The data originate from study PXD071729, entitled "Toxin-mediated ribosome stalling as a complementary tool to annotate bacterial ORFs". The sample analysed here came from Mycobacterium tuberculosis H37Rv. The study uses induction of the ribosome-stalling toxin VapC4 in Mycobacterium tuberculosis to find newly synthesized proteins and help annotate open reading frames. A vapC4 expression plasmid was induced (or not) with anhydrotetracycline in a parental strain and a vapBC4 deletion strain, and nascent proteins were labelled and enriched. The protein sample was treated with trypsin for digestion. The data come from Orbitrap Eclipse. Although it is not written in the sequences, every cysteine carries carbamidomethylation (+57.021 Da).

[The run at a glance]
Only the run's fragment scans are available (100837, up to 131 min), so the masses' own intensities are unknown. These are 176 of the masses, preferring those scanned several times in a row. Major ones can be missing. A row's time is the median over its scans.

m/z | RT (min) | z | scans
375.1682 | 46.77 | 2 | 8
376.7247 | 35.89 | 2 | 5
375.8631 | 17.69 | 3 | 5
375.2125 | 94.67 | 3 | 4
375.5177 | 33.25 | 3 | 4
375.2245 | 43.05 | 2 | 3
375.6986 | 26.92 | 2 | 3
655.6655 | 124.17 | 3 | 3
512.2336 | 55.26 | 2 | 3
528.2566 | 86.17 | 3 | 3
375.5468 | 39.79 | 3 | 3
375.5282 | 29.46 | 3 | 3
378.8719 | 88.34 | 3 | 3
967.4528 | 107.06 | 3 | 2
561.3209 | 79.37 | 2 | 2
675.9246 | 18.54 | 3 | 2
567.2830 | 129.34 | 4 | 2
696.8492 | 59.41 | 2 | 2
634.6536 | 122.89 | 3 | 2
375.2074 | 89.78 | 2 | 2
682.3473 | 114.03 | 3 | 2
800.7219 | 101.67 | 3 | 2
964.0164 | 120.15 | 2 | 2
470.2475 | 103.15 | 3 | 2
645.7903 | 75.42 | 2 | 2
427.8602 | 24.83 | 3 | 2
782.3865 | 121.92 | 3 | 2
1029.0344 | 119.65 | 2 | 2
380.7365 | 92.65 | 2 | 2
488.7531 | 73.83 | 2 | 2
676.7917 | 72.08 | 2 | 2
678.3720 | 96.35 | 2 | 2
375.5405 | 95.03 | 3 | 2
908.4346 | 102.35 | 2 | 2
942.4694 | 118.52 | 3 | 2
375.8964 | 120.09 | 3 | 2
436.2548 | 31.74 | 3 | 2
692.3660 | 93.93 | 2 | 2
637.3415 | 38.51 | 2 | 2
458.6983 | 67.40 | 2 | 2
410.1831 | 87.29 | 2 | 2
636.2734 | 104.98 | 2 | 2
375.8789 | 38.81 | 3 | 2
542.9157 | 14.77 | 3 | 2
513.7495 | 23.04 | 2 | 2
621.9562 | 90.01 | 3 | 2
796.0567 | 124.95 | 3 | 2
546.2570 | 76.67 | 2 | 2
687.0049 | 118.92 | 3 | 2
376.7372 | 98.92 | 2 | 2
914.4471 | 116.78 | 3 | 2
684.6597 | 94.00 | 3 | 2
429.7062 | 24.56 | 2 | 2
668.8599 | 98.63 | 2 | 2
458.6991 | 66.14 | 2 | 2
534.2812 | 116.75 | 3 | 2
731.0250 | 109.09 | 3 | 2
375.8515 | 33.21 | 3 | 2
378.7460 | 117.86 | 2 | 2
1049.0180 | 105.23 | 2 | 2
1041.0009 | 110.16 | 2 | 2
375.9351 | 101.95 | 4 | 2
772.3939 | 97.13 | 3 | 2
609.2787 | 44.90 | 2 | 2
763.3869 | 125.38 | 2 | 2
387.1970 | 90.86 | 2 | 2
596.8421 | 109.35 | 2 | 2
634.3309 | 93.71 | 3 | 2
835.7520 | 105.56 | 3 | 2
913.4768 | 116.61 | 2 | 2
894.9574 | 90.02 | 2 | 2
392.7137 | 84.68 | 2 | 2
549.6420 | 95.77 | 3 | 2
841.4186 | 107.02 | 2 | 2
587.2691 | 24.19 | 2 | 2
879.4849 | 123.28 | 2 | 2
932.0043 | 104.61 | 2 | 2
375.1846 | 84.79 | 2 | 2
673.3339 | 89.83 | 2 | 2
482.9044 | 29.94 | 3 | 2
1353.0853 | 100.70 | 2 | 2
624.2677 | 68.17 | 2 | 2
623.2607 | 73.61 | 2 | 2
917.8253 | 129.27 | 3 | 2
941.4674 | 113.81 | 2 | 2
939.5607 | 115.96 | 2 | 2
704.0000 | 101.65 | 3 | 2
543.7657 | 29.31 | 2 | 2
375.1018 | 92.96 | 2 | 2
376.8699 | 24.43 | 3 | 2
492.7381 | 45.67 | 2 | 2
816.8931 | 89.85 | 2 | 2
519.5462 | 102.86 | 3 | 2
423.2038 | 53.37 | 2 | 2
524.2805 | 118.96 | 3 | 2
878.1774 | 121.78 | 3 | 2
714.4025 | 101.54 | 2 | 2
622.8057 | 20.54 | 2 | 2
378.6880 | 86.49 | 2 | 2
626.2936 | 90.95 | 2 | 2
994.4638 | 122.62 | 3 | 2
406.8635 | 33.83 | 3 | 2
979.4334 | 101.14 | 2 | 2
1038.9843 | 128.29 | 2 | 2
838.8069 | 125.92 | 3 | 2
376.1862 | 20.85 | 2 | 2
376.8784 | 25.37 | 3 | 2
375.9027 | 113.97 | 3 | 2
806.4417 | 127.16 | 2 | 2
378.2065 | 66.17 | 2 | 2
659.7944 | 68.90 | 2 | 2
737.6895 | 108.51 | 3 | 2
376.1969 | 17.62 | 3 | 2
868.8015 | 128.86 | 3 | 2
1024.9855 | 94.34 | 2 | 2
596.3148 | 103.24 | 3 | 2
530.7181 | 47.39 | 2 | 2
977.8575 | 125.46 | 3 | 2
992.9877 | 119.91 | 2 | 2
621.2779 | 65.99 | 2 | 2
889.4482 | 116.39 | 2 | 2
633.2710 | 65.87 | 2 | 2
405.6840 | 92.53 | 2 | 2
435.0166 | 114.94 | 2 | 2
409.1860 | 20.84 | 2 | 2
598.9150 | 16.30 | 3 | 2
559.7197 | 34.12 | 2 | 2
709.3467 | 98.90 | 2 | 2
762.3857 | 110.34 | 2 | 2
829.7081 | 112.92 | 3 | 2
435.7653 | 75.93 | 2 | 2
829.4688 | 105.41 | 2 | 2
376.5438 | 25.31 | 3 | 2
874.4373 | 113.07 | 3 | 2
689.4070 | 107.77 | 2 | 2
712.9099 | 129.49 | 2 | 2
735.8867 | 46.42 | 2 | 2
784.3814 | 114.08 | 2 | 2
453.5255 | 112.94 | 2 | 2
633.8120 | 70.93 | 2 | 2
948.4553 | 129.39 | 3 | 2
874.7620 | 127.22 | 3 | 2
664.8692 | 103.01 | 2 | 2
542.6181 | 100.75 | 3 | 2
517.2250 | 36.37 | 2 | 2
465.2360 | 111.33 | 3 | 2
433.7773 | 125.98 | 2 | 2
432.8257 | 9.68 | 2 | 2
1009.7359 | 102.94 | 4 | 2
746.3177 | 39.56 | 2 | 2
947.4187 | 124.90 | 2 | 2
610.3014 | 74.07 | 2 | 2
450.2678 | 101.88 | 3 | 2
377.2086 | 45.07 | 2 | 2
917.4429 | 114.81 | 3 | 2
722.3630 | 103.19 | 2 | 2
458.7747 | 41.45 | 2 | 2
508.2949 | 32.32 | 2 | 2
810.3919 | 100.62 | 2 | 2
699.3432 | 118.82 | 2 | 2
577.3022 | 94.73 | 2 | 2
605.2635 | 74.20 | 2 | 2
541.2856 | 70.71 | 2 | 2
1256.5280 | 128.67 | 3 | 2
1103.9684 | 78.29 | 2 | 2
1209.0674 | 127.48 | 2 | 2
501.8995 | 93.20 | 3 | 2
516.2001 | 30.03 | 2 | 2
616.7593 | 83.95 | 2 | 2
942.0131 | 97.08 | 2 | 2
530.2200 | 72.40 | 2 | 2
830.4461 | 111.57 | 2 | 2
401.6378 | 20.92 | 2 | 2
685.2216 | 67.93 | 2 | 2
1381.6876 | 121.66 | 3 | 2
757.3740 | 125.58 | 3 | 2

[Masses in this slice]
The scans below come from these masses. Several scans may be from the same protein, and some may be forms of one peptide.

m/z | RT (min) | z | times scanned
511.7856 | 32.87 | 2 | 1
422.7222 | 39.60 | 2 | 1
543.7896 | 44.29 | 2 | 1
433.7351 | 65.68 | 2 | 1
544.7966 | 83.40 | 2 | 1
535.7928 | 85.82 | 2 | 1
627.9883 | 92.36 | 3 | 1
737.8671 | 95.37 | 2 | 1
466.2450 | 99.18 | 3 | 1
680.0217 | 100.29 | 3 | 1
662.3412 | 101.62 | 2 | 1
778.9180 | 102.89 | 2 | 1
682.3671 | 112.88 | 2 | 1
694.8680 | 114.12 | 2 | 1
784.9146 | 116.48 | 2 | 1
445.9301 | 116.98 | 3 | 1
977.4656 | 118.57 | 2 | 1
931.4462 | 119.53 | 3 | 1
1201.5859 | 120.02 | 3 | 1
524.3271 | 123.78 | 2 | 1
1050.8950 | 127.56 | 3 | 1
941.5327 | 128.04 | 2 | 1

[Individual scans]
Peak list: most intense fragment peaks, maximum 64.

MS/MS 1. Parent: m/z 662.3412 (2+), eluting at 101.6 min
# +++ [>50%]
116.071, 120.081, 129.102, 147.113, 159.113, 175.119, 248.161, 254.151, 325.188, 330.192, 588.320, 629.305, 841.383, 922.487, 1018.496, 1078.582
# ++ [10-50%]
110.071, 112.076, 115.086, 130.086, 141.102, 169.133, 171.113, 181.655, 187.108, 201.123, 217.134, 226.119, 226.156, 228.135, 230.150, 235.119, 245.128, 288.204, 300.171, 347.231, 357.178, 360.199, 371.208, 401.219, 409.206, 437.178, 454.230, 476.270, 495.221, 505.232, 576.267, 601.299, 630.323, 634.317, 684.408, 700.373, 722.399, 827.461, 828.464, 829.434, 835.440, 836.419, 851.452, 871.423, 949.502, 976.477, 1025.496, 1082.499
Peak labels:
y1 +P	116.071
y2 +A	187.108
b2 +LG	171.113
b8	835.440
b10 +GG	949.502
y4-H2O	357.178
Imm-H	110.071
What it could be:
1. LGLPHMSVGGSTAP, 65%
2. something unlisted, 35%

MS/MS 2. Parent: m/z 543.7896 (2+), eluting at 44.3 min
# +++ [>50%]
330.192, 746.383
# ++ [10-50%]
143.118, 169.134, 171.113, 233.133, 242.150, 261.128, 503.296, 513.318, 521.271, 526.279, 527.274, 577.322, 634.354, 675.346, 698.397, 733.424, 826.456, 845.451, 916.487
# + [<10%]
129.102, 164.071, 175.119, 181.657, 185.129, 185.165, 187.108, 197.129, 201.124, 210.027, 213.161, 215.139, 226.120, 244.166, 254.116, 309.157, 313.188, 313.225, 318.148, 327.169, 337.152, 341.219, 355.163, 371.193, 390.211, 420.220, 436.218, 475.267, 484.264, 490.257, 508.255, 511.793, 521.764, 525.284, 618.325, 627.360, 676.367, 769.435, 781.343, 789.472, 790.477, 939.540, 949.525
Peak labels:
y1 +R	175.119
y4 +PQL	513.318
y5 +N	627.360
y6 +A	698.397
y7 +A	769.435
y8 +G	826.456
y9 +L	939.540
b2 +M[Oxidation]L	261.128
b3 +G	318.148
b2-CH4SO	197.129
a2	233.133
precursor-CH4SO++	511.793
What it could be:
1. M[Oxidation]LGAANPQLR, 99%
Another precursor seems to contribute: AVAVAGDISQR (2+), giving b2 171.113, b3 242.150, b4 341.219, y3 390.211, y4 503.296, y5 618.325, y6 675.346, y7 746.383, y8 845.451, y9 916.487

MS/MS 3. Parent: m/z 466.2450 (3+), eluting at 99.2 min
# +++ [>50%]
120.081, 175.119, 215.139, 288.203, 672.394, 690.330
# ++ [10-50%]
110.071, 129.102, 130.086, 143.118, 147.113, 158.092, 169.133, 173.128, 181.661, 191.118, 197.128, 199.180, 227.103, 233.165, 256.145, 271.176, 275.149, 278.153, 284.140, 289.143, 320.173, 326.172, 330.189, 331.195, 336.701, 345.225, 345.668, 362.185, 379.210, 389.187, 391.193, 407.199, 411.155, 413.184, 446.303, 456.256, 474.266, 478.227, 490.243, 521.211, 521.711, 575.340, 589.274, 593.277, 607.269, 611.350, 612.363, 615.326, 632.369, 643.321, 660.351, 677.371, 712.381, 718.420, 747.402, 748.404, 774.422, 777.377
Peak labels:
y1 +R	175.119
y3 +SE	391.193
y4 +S	478.227
y5 +E	607.269
y7 +GL	777.377
y7++	389.187
b3 +QLH	379.210
b6 +QLG	677.371
y1-NH3	158.092
b3-NH3	362.185
b4-NH3	490.243
b6-NH3	660.351
b6-H2O++	330.189
Imm-H	110.071
What it could be:
1. QLHQLGLESSER, 99%

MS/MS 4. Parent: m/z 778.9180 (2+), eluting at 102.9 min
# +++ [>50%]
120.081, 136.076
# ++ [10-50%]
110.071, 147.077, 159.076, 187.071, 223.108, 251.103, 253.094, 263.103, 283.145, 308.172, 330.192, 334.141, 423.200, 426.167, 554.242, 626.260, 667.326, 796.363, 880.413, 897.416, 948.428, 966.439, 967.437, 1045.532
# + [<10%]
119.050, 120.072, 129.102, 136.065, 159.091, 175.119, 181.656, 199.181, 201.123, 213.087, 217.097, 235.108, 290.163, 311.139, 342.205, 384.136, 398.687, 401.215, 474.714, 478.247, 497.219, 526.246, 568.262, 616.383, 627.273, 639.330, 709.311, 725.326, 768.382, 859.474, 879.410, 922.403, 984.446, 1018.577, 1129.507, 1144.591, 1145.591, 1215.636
Peak labels:
y1 +R	175.119
y6	616.383
y9 +GAD	859.474
y11 +DA	1045.532
y12 +V	1144.591
y13 +A	1215.636
b3 +LLD	342.205
a2	199.181
What it could be:
1. LLDAVDAGADLAIGSR, 90%
Another precursor seems to contribute: AVHDMLETSYFDAG (2+), giving y2 147.077, b3 308.172, b4 423.200, b5 554.242, b6 667.326, b8 897.416, b9 984.446

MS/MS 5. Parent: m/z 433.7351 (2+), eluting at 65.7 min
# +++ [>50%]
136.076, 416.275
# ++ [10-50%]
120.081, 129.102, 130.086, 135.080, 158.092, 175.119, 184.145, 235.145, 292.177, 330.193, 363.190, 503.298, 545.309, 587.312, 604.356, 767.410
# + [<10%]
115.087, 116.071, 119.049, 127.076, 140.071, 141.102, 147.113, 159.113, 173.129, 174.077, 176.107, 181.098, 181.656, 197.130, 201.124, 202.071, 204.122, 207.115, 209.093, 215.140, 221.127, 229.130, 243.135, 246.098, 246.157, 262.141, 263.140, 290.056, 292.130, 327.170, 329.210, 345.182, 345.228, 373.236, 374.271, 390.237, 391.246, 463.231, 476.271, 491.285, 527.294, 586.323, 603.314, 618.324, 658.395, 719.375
Peak labels:
y1 +K	147.113
y2 +D	262.141
y3 +T	363.190
y4 +L	476.271
b2 +VY	263.140
y1-H2O	129.102
y1-NH3	130.086
y3-H2O	345.182
y5-H2O	586.323
b5-H2O	587.312
a2	235.145
Imm-Y	136.076
What it could be:
1. VYQLTDK, 98%

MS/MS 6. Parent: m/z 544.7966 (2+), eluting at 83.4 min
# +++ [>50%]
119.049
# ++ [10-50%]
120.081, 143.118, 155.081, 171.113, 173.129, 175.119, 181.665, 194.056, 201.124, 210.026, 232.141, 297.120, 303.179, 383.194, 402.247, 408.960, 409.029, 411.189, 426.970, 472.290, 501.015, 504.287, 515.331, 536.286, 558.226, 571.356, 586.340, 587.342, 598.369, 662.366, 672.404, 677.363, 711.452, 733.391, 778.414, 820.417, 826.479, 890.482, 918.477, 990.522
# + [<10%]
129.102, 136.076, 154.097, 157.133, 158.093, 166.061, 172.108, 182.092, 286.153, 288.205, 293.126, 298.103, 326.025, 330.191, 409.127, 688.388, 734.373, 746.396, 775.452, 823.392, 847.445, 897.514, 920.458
Peak labels:
y1 +R	175.119
y6	746.396
y7 +T	847.445
y8 +A	918.477
b2 +VA	171.113
y1-NH3	158.093
a2	143.118
precursor-NH3++	536.286
What it could be:
1. VAATGWQVTR, 90%

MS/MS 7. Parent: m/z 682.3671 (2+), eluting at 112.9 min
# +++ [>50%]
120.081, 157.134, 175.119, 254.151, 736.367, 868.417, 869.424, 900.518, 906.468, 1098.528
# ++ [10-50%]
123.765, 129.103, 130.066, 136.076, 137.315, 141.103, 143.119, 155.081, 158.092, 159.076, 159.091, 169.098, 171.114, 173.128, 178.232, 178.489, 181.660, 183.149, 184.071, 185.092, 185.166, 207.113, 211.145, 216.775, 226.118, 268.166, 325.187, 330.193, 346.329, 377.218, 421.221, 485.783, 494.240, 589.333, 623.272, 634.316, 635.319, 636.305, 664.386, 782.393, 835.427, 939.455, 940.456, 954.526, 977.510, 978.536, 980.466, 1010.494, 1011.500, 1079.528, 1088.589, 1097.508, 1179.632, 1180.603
Peak labels:
y1 +R	175.119
y4 +GFD	494.240
y5 +E	623.272
y6 +L	736.367
y7 +V	835.427
y8 +A	906.468
y9 +A	977.510
y1-NH3	158.092
b3-H2O	268.166
a2	157.134
Imm-F	120.081
What it could be:
1. ALTTAAVLEGFDR, 99%
Another precursor seems to contribute: ASLATDSWLSAASFQETTR (3+), giving b2 159.076, y5 634.316, y7 868.417, y8 939.455, y9 1010.494

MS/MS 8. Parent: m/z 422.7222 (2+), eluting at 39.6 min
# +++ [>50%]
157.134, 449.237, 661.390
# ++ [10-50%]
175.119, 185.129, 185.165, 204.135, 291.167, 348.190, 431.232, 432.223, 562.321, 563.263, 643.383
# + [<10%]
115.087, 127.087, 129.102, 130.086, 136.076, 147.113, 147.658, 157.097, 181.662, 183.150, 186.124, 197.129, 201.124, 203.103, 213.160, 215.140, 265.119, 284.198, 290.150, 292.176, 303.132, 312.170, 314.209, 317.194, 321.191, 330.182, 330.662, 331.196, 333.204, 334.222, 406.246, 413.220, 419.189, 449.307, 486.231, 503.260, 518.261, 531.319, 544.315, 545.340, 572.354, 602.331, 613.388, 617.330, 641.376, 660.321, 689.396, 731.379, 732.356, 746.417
Peak labels:
y1 +R	175.119
y3 +AA	317.194
y4 +D	432.223
y5 +M	563.263
y6 +P	660.321
y6++	330.662
b2 +LA	185.129
b4 +PM	413.220
a2	157.134
What it could be:
1. LAPMDAAR, 99%
Another precursor seems to contribute: AIVITGSGK (2+), giving y1 147.113, y2 204.135, b3 284.198, y3 291.167, y4 348.190, y5 449.237, y6 562.321, y7 661.390

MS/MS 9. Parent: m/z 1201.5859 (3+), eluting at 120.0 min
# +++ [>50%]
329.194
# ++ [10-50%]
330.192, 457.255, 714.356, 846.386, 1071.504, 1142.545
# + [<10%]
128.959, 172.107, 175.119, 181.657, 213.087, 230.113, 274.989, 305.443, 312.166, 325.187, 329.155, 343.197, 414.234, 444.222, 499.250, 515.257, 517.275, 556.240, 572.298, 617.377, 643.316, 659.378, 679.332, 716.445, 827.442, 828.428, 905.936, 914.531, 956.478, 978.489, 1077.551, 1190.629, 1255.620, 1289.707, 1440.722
Peak labels:
y1 +R	175.119
y3 +PG	329.194
y4 +D	444.222
y5 +A	515.257
y6 +Q	643.316
y7 +A	714.356
y8 +L	827.442
y9 +E	956.478
y10 +D	1071.504
y11 +A	1142.545
y12 +L	1255.620
y14 +GQ	1440.722
y18++	905.936
b3 +LTQ	343.197
b4 +A	414.234
b9	978.489
b10 +V	1077.551
b11 +L	1190.629
b12 +V	1289.707
y3-NH3	312.166
b3-H2O	325.187
internal-PD	213.087
internal-TQ	230.113
internal-PDGTGQ	556.240
internal-PAVHVL	617.377
What it could be:
1. LTQACPAVHVLVVDDSSPDGTGQLADELAQADPGR, 99%

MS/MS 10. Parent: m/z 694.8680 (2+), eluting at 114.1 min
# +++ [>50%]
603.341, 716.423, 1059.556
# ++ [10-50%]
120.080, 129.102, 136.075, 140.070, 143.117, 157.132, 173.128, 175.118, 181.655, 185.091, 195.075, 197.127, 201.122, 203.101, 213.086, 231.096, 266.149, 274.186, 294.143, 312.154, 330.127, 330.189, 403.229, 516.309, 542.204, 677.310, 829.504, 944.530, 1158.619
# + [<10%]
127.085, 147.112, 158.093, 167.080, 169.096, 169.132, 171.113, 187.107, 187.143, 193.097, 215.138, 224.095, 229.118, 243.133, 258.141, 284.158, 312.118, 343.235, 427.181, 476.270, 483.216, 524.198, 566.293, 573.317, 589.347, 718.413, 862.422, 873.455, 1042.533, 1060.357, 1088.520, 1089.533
Peak labels:
y1 +R	175.118
y2 +V	274.186
y3 +E	403.229
y4 +L	516.309
y5 +S	603.341
y6 +L	716.423
y7 +L	829.504
y8 +D	944.530
y9 +D	1059.556
y10 +V	1158.619
b2 +ET	231.096
y1-NH3	158.093
y9-NH3	1042.533
b2-H2O	213.086
b3-H2O	312.154
b4-H2O	427.181
b5-H2O	542.204
a2	203.101
internal-TV-CO	173.128
internal-TV	201.122
internal-LE-CO	215.138
internal-DL	229.118
internal-LE	243.133
internal-VDD	330.127
What it could be:
1. ETVDDLLSLEVR, 99%

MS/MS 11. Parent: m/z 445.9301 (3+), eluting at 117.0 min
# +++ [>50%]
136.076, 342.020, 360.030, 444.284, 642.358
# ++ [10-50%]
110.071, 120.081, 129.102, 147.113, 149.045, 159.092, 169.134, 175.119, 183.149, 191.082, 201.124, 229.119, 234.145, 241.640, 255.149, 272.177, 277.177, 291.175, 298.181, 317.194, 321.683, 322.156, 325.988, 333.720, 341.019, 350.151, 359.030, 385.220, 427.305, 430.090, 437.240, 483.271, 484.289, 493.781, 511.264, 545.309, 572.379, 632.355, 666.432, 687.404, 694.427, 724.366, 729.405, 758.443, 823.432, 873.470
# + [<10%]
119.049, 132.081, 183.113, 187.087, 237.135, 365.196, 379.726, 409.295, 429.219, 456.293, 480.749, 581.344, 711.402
Peak labels:
y1 +R	175.119
y3 +AA	317.194
y5 +VE	545.309
y6 +P	642.358
y6++	321.683
b2 +LD	229.119
b3 +R	385.220
b4 +V	484.289
b5 +P	581.344
b5++	291.175
b6 +L	694.427
a2	201.124
a4	456.293
a6	666.432
What it could be:
1. LDRVPLPVEAAR, 99%
Another precursor seems to contribute: YWLDADKPISK (3+), giving y1 147.113, y2 234.145, b2 350.151, y4 444.284, y5 572.379, y6 687.404, y7 758.443, y8 873.470

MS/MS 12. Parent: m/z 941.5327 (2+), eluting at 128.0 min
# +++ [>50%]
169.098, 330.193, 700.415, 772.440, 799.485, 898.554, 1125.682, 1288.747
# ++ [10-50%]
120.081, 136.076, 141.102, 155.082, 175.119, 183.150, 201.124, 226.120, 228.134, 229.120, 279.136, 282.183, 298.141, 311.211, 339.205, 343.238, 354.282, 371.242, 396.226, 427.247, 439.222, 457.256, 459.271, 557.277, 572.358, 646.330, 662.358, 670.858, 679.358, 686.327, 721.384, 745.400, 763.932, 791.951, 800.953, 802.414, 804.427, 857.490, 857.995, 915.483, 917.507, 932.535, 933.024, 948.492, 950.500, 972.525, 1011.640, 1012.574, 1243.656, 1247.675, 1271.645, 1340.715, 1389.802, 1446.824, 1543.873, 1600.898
Peak labels:
y1 +R	175.119
y4 +GNL	459.271
y5 +L	572.358
y6 +Q	700.415
y7 +V	799.485
y8 +V	898.554
y9 +L	1011.640
y10 +N	1125.682
y11 +Y	1288.747
y12 +T	1389.802
y13 +G	1446.824
y14 +P	1543.873
y14++	772.440
y15 +G	1600.898
y15++	800.953
y16++ +I	857.490
b2 +PA	169.098
b3 +I	282.183
b4 +G	339.205
y14-NH3++	763.932
y15-H2O++	791.951
a2	141.102
a4	311.211
precursor-H2O++	932.535
precursor-NH3++	933.024
internal-GP	155.082
internal-NL	228.134
Imm-Y	136.076
y16++ M+1	857.995
What it could be:
1. PAIGPGTYNLVVQLGNLR, 98%

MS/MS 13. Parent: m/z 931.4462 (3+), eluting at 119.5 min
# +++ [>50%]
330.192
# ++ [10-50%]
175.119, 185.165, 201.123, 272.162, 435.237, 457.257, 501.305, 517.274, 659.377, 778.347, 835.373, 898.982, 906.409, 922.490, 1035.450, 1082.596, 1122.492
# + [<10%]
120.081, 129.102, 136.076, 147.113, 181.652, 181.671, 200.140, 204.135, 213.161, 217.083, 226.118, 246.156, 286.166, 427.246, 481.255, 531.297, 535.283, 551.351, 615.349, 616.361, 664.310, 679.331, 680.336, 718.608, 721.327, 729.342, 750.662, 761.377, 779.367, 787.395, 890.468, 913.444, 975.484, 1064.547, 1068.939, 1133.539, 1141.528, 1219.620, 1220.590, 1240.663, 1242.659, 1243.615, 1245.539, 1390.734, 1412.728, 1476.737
Peak labels:
y1 +R	175.119
y3 +PY	435.237
y6 +GGD	664.310
y7 +G	721.327
y8 +G	778.347
y9 +G	835.373
y10 +A	906.409
y11 +E	1035.450
y12 +S	1122.492
b2 +LV	213.161
b11	1082.596
a2	185.165
Imm-F	120.081
Imm-Y	136.076
What it could be:
1. LVVLGHTGGTFCAGADLSEAGGGGGDPYR with an M+1 precursor, 90%

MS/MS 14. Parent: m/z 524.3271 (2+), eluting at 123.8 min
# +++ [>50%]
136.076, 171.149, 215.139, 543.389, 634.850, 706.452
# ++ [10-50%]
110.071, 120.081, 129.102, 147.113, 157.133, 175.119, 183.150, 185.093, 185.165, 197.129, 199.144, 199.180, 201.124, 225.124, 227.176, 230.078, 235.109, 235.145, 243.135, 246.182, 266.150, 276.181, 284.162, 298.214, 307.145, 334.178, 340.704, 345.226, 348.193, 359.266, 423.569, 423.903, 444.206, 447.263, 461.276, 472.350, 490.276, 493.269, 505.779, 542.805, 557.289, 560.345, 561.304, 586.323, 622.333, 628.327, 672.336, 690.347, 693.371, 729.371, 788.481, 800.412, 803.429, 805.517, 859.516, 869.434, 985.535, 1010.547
Peak labels:
y1 +K	147.113
y2 +V	246.182
y3 +L	359.266
y4 +L	472.350
y5 +A	543.389
y6 +Y	706.452
y7 +V	805.517
b2 +EL	243.135
y1-H2O	129.102
b2-H2O	225.124
a2	215.139
internal-ALL	298.214
internal-VYA	334.178
internal-YAL	348.193
internal-LVYA	447.263
internal-YALL	461.276
Imm-Y	136.076
What it could be:
1. ELVYALLVK, 99%

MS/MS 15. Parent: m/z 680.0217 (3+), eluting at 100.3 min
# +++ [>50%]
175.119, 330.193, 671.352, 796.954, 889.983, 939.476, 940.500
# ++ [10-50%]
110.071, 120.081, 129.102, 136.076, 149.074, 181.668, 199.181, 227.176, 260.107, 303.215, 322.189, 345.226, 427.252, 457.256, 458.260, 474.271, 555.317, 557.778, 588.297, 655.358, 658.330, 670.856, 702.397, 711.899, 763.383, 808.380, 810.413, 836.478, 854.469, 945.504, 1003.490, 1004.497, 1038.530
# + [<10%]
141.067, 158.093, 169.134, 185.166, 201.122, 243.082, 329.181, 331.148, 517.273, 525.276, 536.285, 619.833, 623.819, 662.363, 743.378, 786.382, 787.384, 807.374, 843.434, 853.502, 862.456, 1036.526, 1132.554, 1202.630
Peak labels:
y1 +R	175.119
y8	853.502
y8++	427.252
y11++ +NAA	555.317
y12++ +E	619.833
y13++ +A	655.358
y14++ +I	711.899
y16++ +GL	796.954
y17++ +D	854.469
y18++ +A	889.983
b2 +MQ	260.107
b3 +A	331.148
y1-NH3	158.093
y8-NH3	836.478
y19-NH3++	945.504
b2-NH3	243.082
What it could be:
1. MQADGLIAENAAPAGTPVRR, 90%
Another precursor seems to contribute: LIQPVAM[Oxidation]DEGLR (2+), giving b2 227.176, y3 345.226, y4 474.271, y7 807.374, y9 1003.490

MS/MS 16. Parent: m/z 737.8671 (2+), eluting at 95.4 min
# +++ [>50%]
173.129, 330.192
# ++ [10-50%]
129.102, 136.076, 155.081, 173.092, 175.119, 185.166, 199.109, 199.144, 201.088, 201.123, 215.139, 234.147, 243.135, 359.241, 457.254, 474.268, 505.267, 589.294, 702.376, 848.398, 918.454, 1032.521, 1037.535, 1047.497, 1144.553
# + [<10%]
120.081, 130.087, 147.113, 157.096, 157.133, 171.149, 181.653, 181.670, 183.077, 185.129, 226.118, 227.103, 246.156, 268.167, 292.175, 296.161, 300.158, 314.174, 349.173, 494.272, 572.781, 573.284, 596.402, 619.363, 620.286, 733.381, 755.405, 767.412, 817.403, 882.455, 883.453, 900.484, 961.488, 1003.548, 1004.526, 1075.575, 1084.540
Peak labels:
y1 +K	147.113
y2 +S	234.147
y3 +D	349.173
y5 +GV	505.267
y6 +D	620.286
y7 +L	733.381
y8 +D	848.398
y9 +I	961.488
y10 +A	1032.521
b2 +EA	201.088
b3 +L	314.174
y1-H2O	129.102
y1-NH3	130.087
y11-NH3	1144.553
y11-NH3++	572.781
b2-H2O	183.077
b3-H2O	296.161
a2	173.092
internal-AID	300.158
y11-NH3++ M+1	573.284
What it could be:
1. EALEAIDLDGVDSK, 99%

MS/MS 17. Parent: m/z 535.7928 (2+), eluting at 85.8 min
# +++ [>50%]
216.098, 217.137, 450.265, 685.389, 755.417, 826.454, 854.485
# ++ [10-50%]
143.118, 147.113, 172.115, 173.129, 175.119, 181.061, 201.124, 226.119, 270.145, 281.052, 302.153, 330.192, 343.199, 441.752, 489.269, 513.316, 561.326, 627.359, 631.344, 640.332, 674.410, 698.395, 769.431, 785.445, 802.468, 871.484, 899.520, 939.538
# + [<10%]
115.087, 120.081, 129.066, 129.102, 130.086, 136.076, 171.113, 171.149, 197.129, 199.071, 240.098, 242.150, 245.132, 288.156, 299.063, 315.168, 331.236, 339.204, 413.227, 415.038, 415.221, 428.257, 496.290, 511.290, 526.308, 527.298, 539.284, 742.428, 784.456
Relative to scan 2, the neutral mass is about 15.99 Da lighter. Recurring here: that scan's y1, y4, y5, y6, y7, y8 and y9. Shifted by that mass: scan 2's b2 to 245.132, b3 to 302.153.
Peak labels:
y1 +R	175.119
y4 +PQL	513.316
y5 +N	627.359
y6 +A	698.395
y7 +A	769.431
y8 +G	826.454
y9 +L	939.538
b2 +ML	245.132
b3 +G	302.153
y4-NH3	496.290
a2	217.137
internal-LGA	242.150
internal-PQL	339.204
What it could be:
1. MLGAANPQLR, 99%
Another precursor seems to contribute: VAPQLTEAIK (2+), giving y1 147.113, b2 171.113, y3 331.236, y5 561.326, y6 674.410, y7 802.468, y8 899.520

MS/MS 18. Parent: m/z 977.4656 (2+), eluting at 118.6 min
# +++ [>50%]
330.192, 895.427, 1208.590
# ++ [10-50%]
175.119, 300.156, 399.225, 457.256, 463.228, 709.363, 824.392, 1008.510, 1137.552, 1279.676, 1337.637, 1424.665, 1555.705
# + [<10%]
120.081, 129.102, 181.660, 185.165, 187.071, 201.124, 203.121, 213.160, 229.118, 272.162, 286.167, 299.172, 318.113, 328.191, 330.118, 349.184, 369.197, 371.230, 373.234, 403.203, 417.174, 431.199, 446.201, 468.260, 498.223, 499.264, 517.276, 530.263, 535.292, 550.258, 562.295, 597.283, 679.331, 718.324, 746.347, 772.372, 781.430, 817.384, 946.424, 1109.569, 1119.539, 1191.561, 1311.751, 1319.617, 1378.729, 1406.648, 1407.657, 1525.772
Peak labels:
y1 +R	175.119
y3 +SS	349.184
y4 +N	463.228
y5 +V	562.295
y6 +F	709.363
y7 +D	824.392
y8 +A	895.427
y9 +I	1008.510
y10 +E	1137.552
y11 +A	1208.590
y12 +E	1337.637
y13 +S	1424.665
y14 +M	1555.705
b2 +AD	187.071
b3 +I	300.156
b4 +V	399.225
b5 +M	530.263
b7 +SE	746.347
b8 +A	817.384
b9 +E	946.424
y4-NH3	446.201
y10-H2O	1119.539
y11-NH3	1191.561
y12-H2O	1319.617
y13-H2O	1406.648
a3	272.162
a4	371.230
internal-IV-CO	185.165
internal-DI-CO	201.124
internal-IV	213.160
internal-DI	229.118
Imm-F	120.081
y13-H2O M+1	1407.657
What it could be:
1. ADIVMSEAEIADFVNSSR, 99%

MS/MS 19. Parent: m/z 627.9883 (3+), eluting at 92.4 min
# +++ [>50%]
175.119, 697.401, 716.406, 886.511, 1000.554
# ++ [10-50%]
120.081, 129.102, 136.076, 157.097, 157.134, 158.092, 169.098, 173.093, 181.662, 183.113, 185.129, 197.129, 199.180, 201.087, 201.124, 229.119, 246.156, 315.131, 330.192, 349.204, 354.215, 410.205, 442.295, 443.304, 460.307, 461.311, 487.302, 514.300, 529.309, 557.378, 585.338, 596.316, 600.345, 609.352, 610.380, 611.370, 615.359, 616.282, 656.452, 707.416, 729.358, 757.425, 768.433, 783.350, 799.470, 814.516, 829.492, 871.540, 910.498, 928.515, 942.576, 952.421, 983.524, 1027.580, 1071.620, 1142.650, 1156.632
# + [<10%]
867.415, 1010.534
Compared with scan 15, this peptide measures about 156.10 Da lighter. The peaks in common include scan 15's y1. Moved by the same mass, divided by the ion's charge: that scan's y8 to 697.401 (y7 here), y8++ to 349.204 (y7++ here).
Peak labels:
y1 +R	175.119
y5	529.309
y6 +A	600.345
y7 +P	697.401
y7++	349.204
y8 +A	768.433
b6	616.282
b7 +I	729.358
y1-NH3	158.092
y3-NH3	354.215
What it could be:
1. MQADGLIAENAAPAGTPVR, 90%
Another precursor seems to contribute: VGVNGLTQQLAR (2+), giving b2 157.097, y2 246.156, y4 487.302, y5 615.359, y6 716.406, y7 829.492, y8 886.511, y9 1000.554

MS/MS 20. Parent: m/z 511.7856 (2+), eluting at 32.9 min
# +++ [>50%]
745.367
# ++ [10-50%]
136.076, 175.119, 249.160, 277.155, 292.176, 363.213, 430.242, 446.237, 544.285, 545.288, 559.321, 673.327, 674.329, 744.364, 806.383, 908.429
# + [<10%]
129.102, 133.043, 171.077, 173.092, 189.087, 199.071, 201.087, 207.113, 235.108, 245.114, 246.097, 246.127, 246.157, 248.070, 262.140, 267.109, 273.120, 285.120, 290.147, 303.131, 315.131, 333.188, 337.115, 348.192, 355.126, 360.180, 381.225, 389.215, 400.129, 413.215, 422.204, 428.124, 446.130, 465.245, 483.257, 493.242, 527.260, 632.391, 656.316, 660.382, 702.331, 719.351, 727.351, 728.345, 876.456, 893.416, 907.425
Peak labels: nothing assigned
What it could be: unidentified

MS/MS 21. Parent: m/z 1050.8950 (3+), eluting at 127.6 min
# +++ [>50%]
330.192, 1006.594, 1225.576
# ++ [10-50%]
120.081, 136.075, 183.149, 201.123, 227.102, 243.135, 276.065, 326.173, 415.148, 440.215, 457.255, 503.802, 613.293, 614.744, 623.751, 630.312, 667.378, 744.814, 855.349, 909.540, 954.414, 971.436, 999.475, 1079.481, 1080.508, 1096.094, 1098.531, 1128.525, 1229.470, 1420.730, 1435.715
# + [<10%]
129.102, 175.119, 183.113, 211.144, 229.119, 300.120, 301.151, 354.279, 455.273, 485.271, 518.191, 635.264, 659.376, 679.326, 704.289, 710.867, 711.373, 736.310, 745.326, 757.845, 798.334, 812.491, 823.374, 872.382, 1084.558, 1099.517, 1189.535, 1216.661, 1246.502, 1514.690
Peak labels:
y8	812.491
y9 +P	909.540
y9++	455.273
y10 +P	1006.594
y10++	503.802
y14	1420.730
y14++	710.867
b3 +TAQ	301.151
b5 +IA	485.271
b12	1084.558
y1-H2O	129.102
y2-NH3	201.123
b7-H2O	667.378
internal-PSD	300.120
internal-PSDD	415.148
Imm-Y	136.075
y14++ M+1	711.373
What it could be:
1. TAQIATVDLGGGLGISYLPSDDPPPIAELAAK, 60%
2. something unlisted, 40%

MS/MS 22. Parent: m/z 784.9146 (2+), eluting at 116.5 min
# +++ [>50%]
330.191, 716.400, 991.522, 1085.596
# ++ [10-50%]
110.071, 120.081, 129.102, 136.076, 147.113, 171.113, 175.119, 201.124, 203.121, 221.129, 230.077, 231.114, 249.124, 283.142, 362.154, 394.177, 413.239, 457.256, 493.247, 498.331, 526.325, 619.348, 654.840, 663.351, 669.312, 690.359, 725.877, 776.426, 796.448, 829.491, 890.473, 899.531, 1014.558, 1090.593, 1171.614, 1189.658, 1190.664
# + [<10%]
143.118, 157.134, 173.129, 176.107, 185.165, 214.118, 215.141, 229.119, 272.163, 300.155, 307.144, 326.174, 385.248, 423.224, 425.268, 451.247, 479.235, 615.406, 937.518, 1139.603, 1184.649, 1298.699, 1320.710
Peak labels:
y1 +K	147.113
y2 +C	307.144
y3 +S	394.177
y4 +V	493.247
y6 +GL	663.351
y7 +I	776.426
y8 +N	890.473
y9 +T	991.522
y10 +V	1090.593
y11 +V	1189.658
y12 +M	1320.710
b2 +FT	249.124
b4 +MV	479.235
y1-H2O	129.102
b2-H2O	231.114
b3-H2O	362.154
a2	221.129
Imm-F	120.081
y11 M+1	1190.664
What it could be:
1. FTMVVTNIGLVSCK, 99%
Another precursor seems to contribute: TAVNVADGDAALALLR (2+), giving y1 175.119, b3 272.163, y9 899.531, y10 1014.558, y11 1085.596

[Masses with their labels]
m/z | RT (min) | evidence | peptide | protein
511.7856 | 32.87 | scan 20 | unknown | -
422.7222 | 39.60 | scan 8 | LAPMDAAR | vapC27
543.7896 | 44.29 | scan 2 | M[Oxidation]LGAANPQLR | purE
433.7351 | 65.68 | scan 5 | VYQLTDK | Conserved protein (P71704)
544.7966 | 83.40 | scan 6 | VAATGWQVTR | Rv0647c
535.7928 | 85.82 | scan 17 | MLGAANPQLR | purE
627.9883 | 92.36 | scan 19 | MQADGLIAENAAPAGTPVR | Conserved protein (P71704)
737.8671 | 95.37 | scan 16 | EALEAIDLDGVDSK | ppm1
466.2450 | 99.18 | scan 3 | QLHQLGLESSER | Conserved protein (P71704)
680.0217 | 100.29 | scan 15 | MQADGLIAENAAPAGTPVRR | Conserved protein (P71704)
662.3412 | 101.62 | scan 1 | LGLPHMSVGGSTAP (uncertain) | Conserved protein (O53240), if the peptide is right
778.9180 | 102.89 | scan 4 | LLDAVDAGADLAIGSR | ppm1
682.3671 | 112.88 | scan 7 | ALTTAAVLEGFDR | echA7
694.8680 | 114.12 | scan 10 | ETVDDLLSLEVR | lysA
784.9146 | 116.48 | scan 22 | FTMVVTNIGLVSCK | Probable conserved membrane protein (O53572)
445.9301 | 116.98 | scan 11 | LDRVPLPVEAAR | Rv0647c
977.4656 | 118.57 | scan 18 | ADIVMSEAEIADFVNSSR | Conserved protein (O53240)
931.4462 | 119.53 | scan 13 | LVVLGHTGGTFCAGADLSEAGGGGGDPYR with an M+1 precursor | echA7
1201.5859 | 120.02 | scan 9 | LTQACPAVHVLVVDDSSPDGTGQLADELAQADPGR | ppm1
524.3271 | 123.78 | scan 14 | ELVYALLVK | Rv0647c
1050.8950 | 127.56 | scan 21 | TAQIATVDLGGGLGISYLPSDDPPPIAELAAK (uncertain) | lysA, if the peptide is right
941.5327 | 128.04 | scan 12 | PAIGPGTYNLVVQLGNLR | Probable conserved membrane protein (O53572)

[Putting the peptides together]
- Scans 3, 5, 15 and 19: 4 peptides of Conserved protein (Rv0047c, P71704). These scans cover residues 46-65, 69-75 and 147-158 of its 180 residues.
- Scans 4, 9 and 16: 3 peptides of Bifunctional apolipoprotein N-acyltransferase/polyprenol monophosphomannose synthase (ppm1, O53493). These scans cover residues 632-666, 714-729 and 775-788 of its 874 residues.
- Scans 6, 11 and 14: 3 peptides of Uncharacterized protein Rv0647c (Rv0647c, P9WQI1). These scans cover residues 52-73 and 362-370 of its 488 residues.
- Scans 7 and 13: 2 peptides of Probable enoyl-CoA hydratase EchA7 (Enoyl hydrase) (Unsaturated acyl-CoA hydratase) (Crotonase) (echA7, P71540). These scans cover residues 54-82 and 214-226 of its 269 residues.
- Scans 12 and 22: 2 peptides of Probable conserved membrane protein (Rv3587c, O53572). These scans cover residues 135-148 and 211-228 of its 264 residues.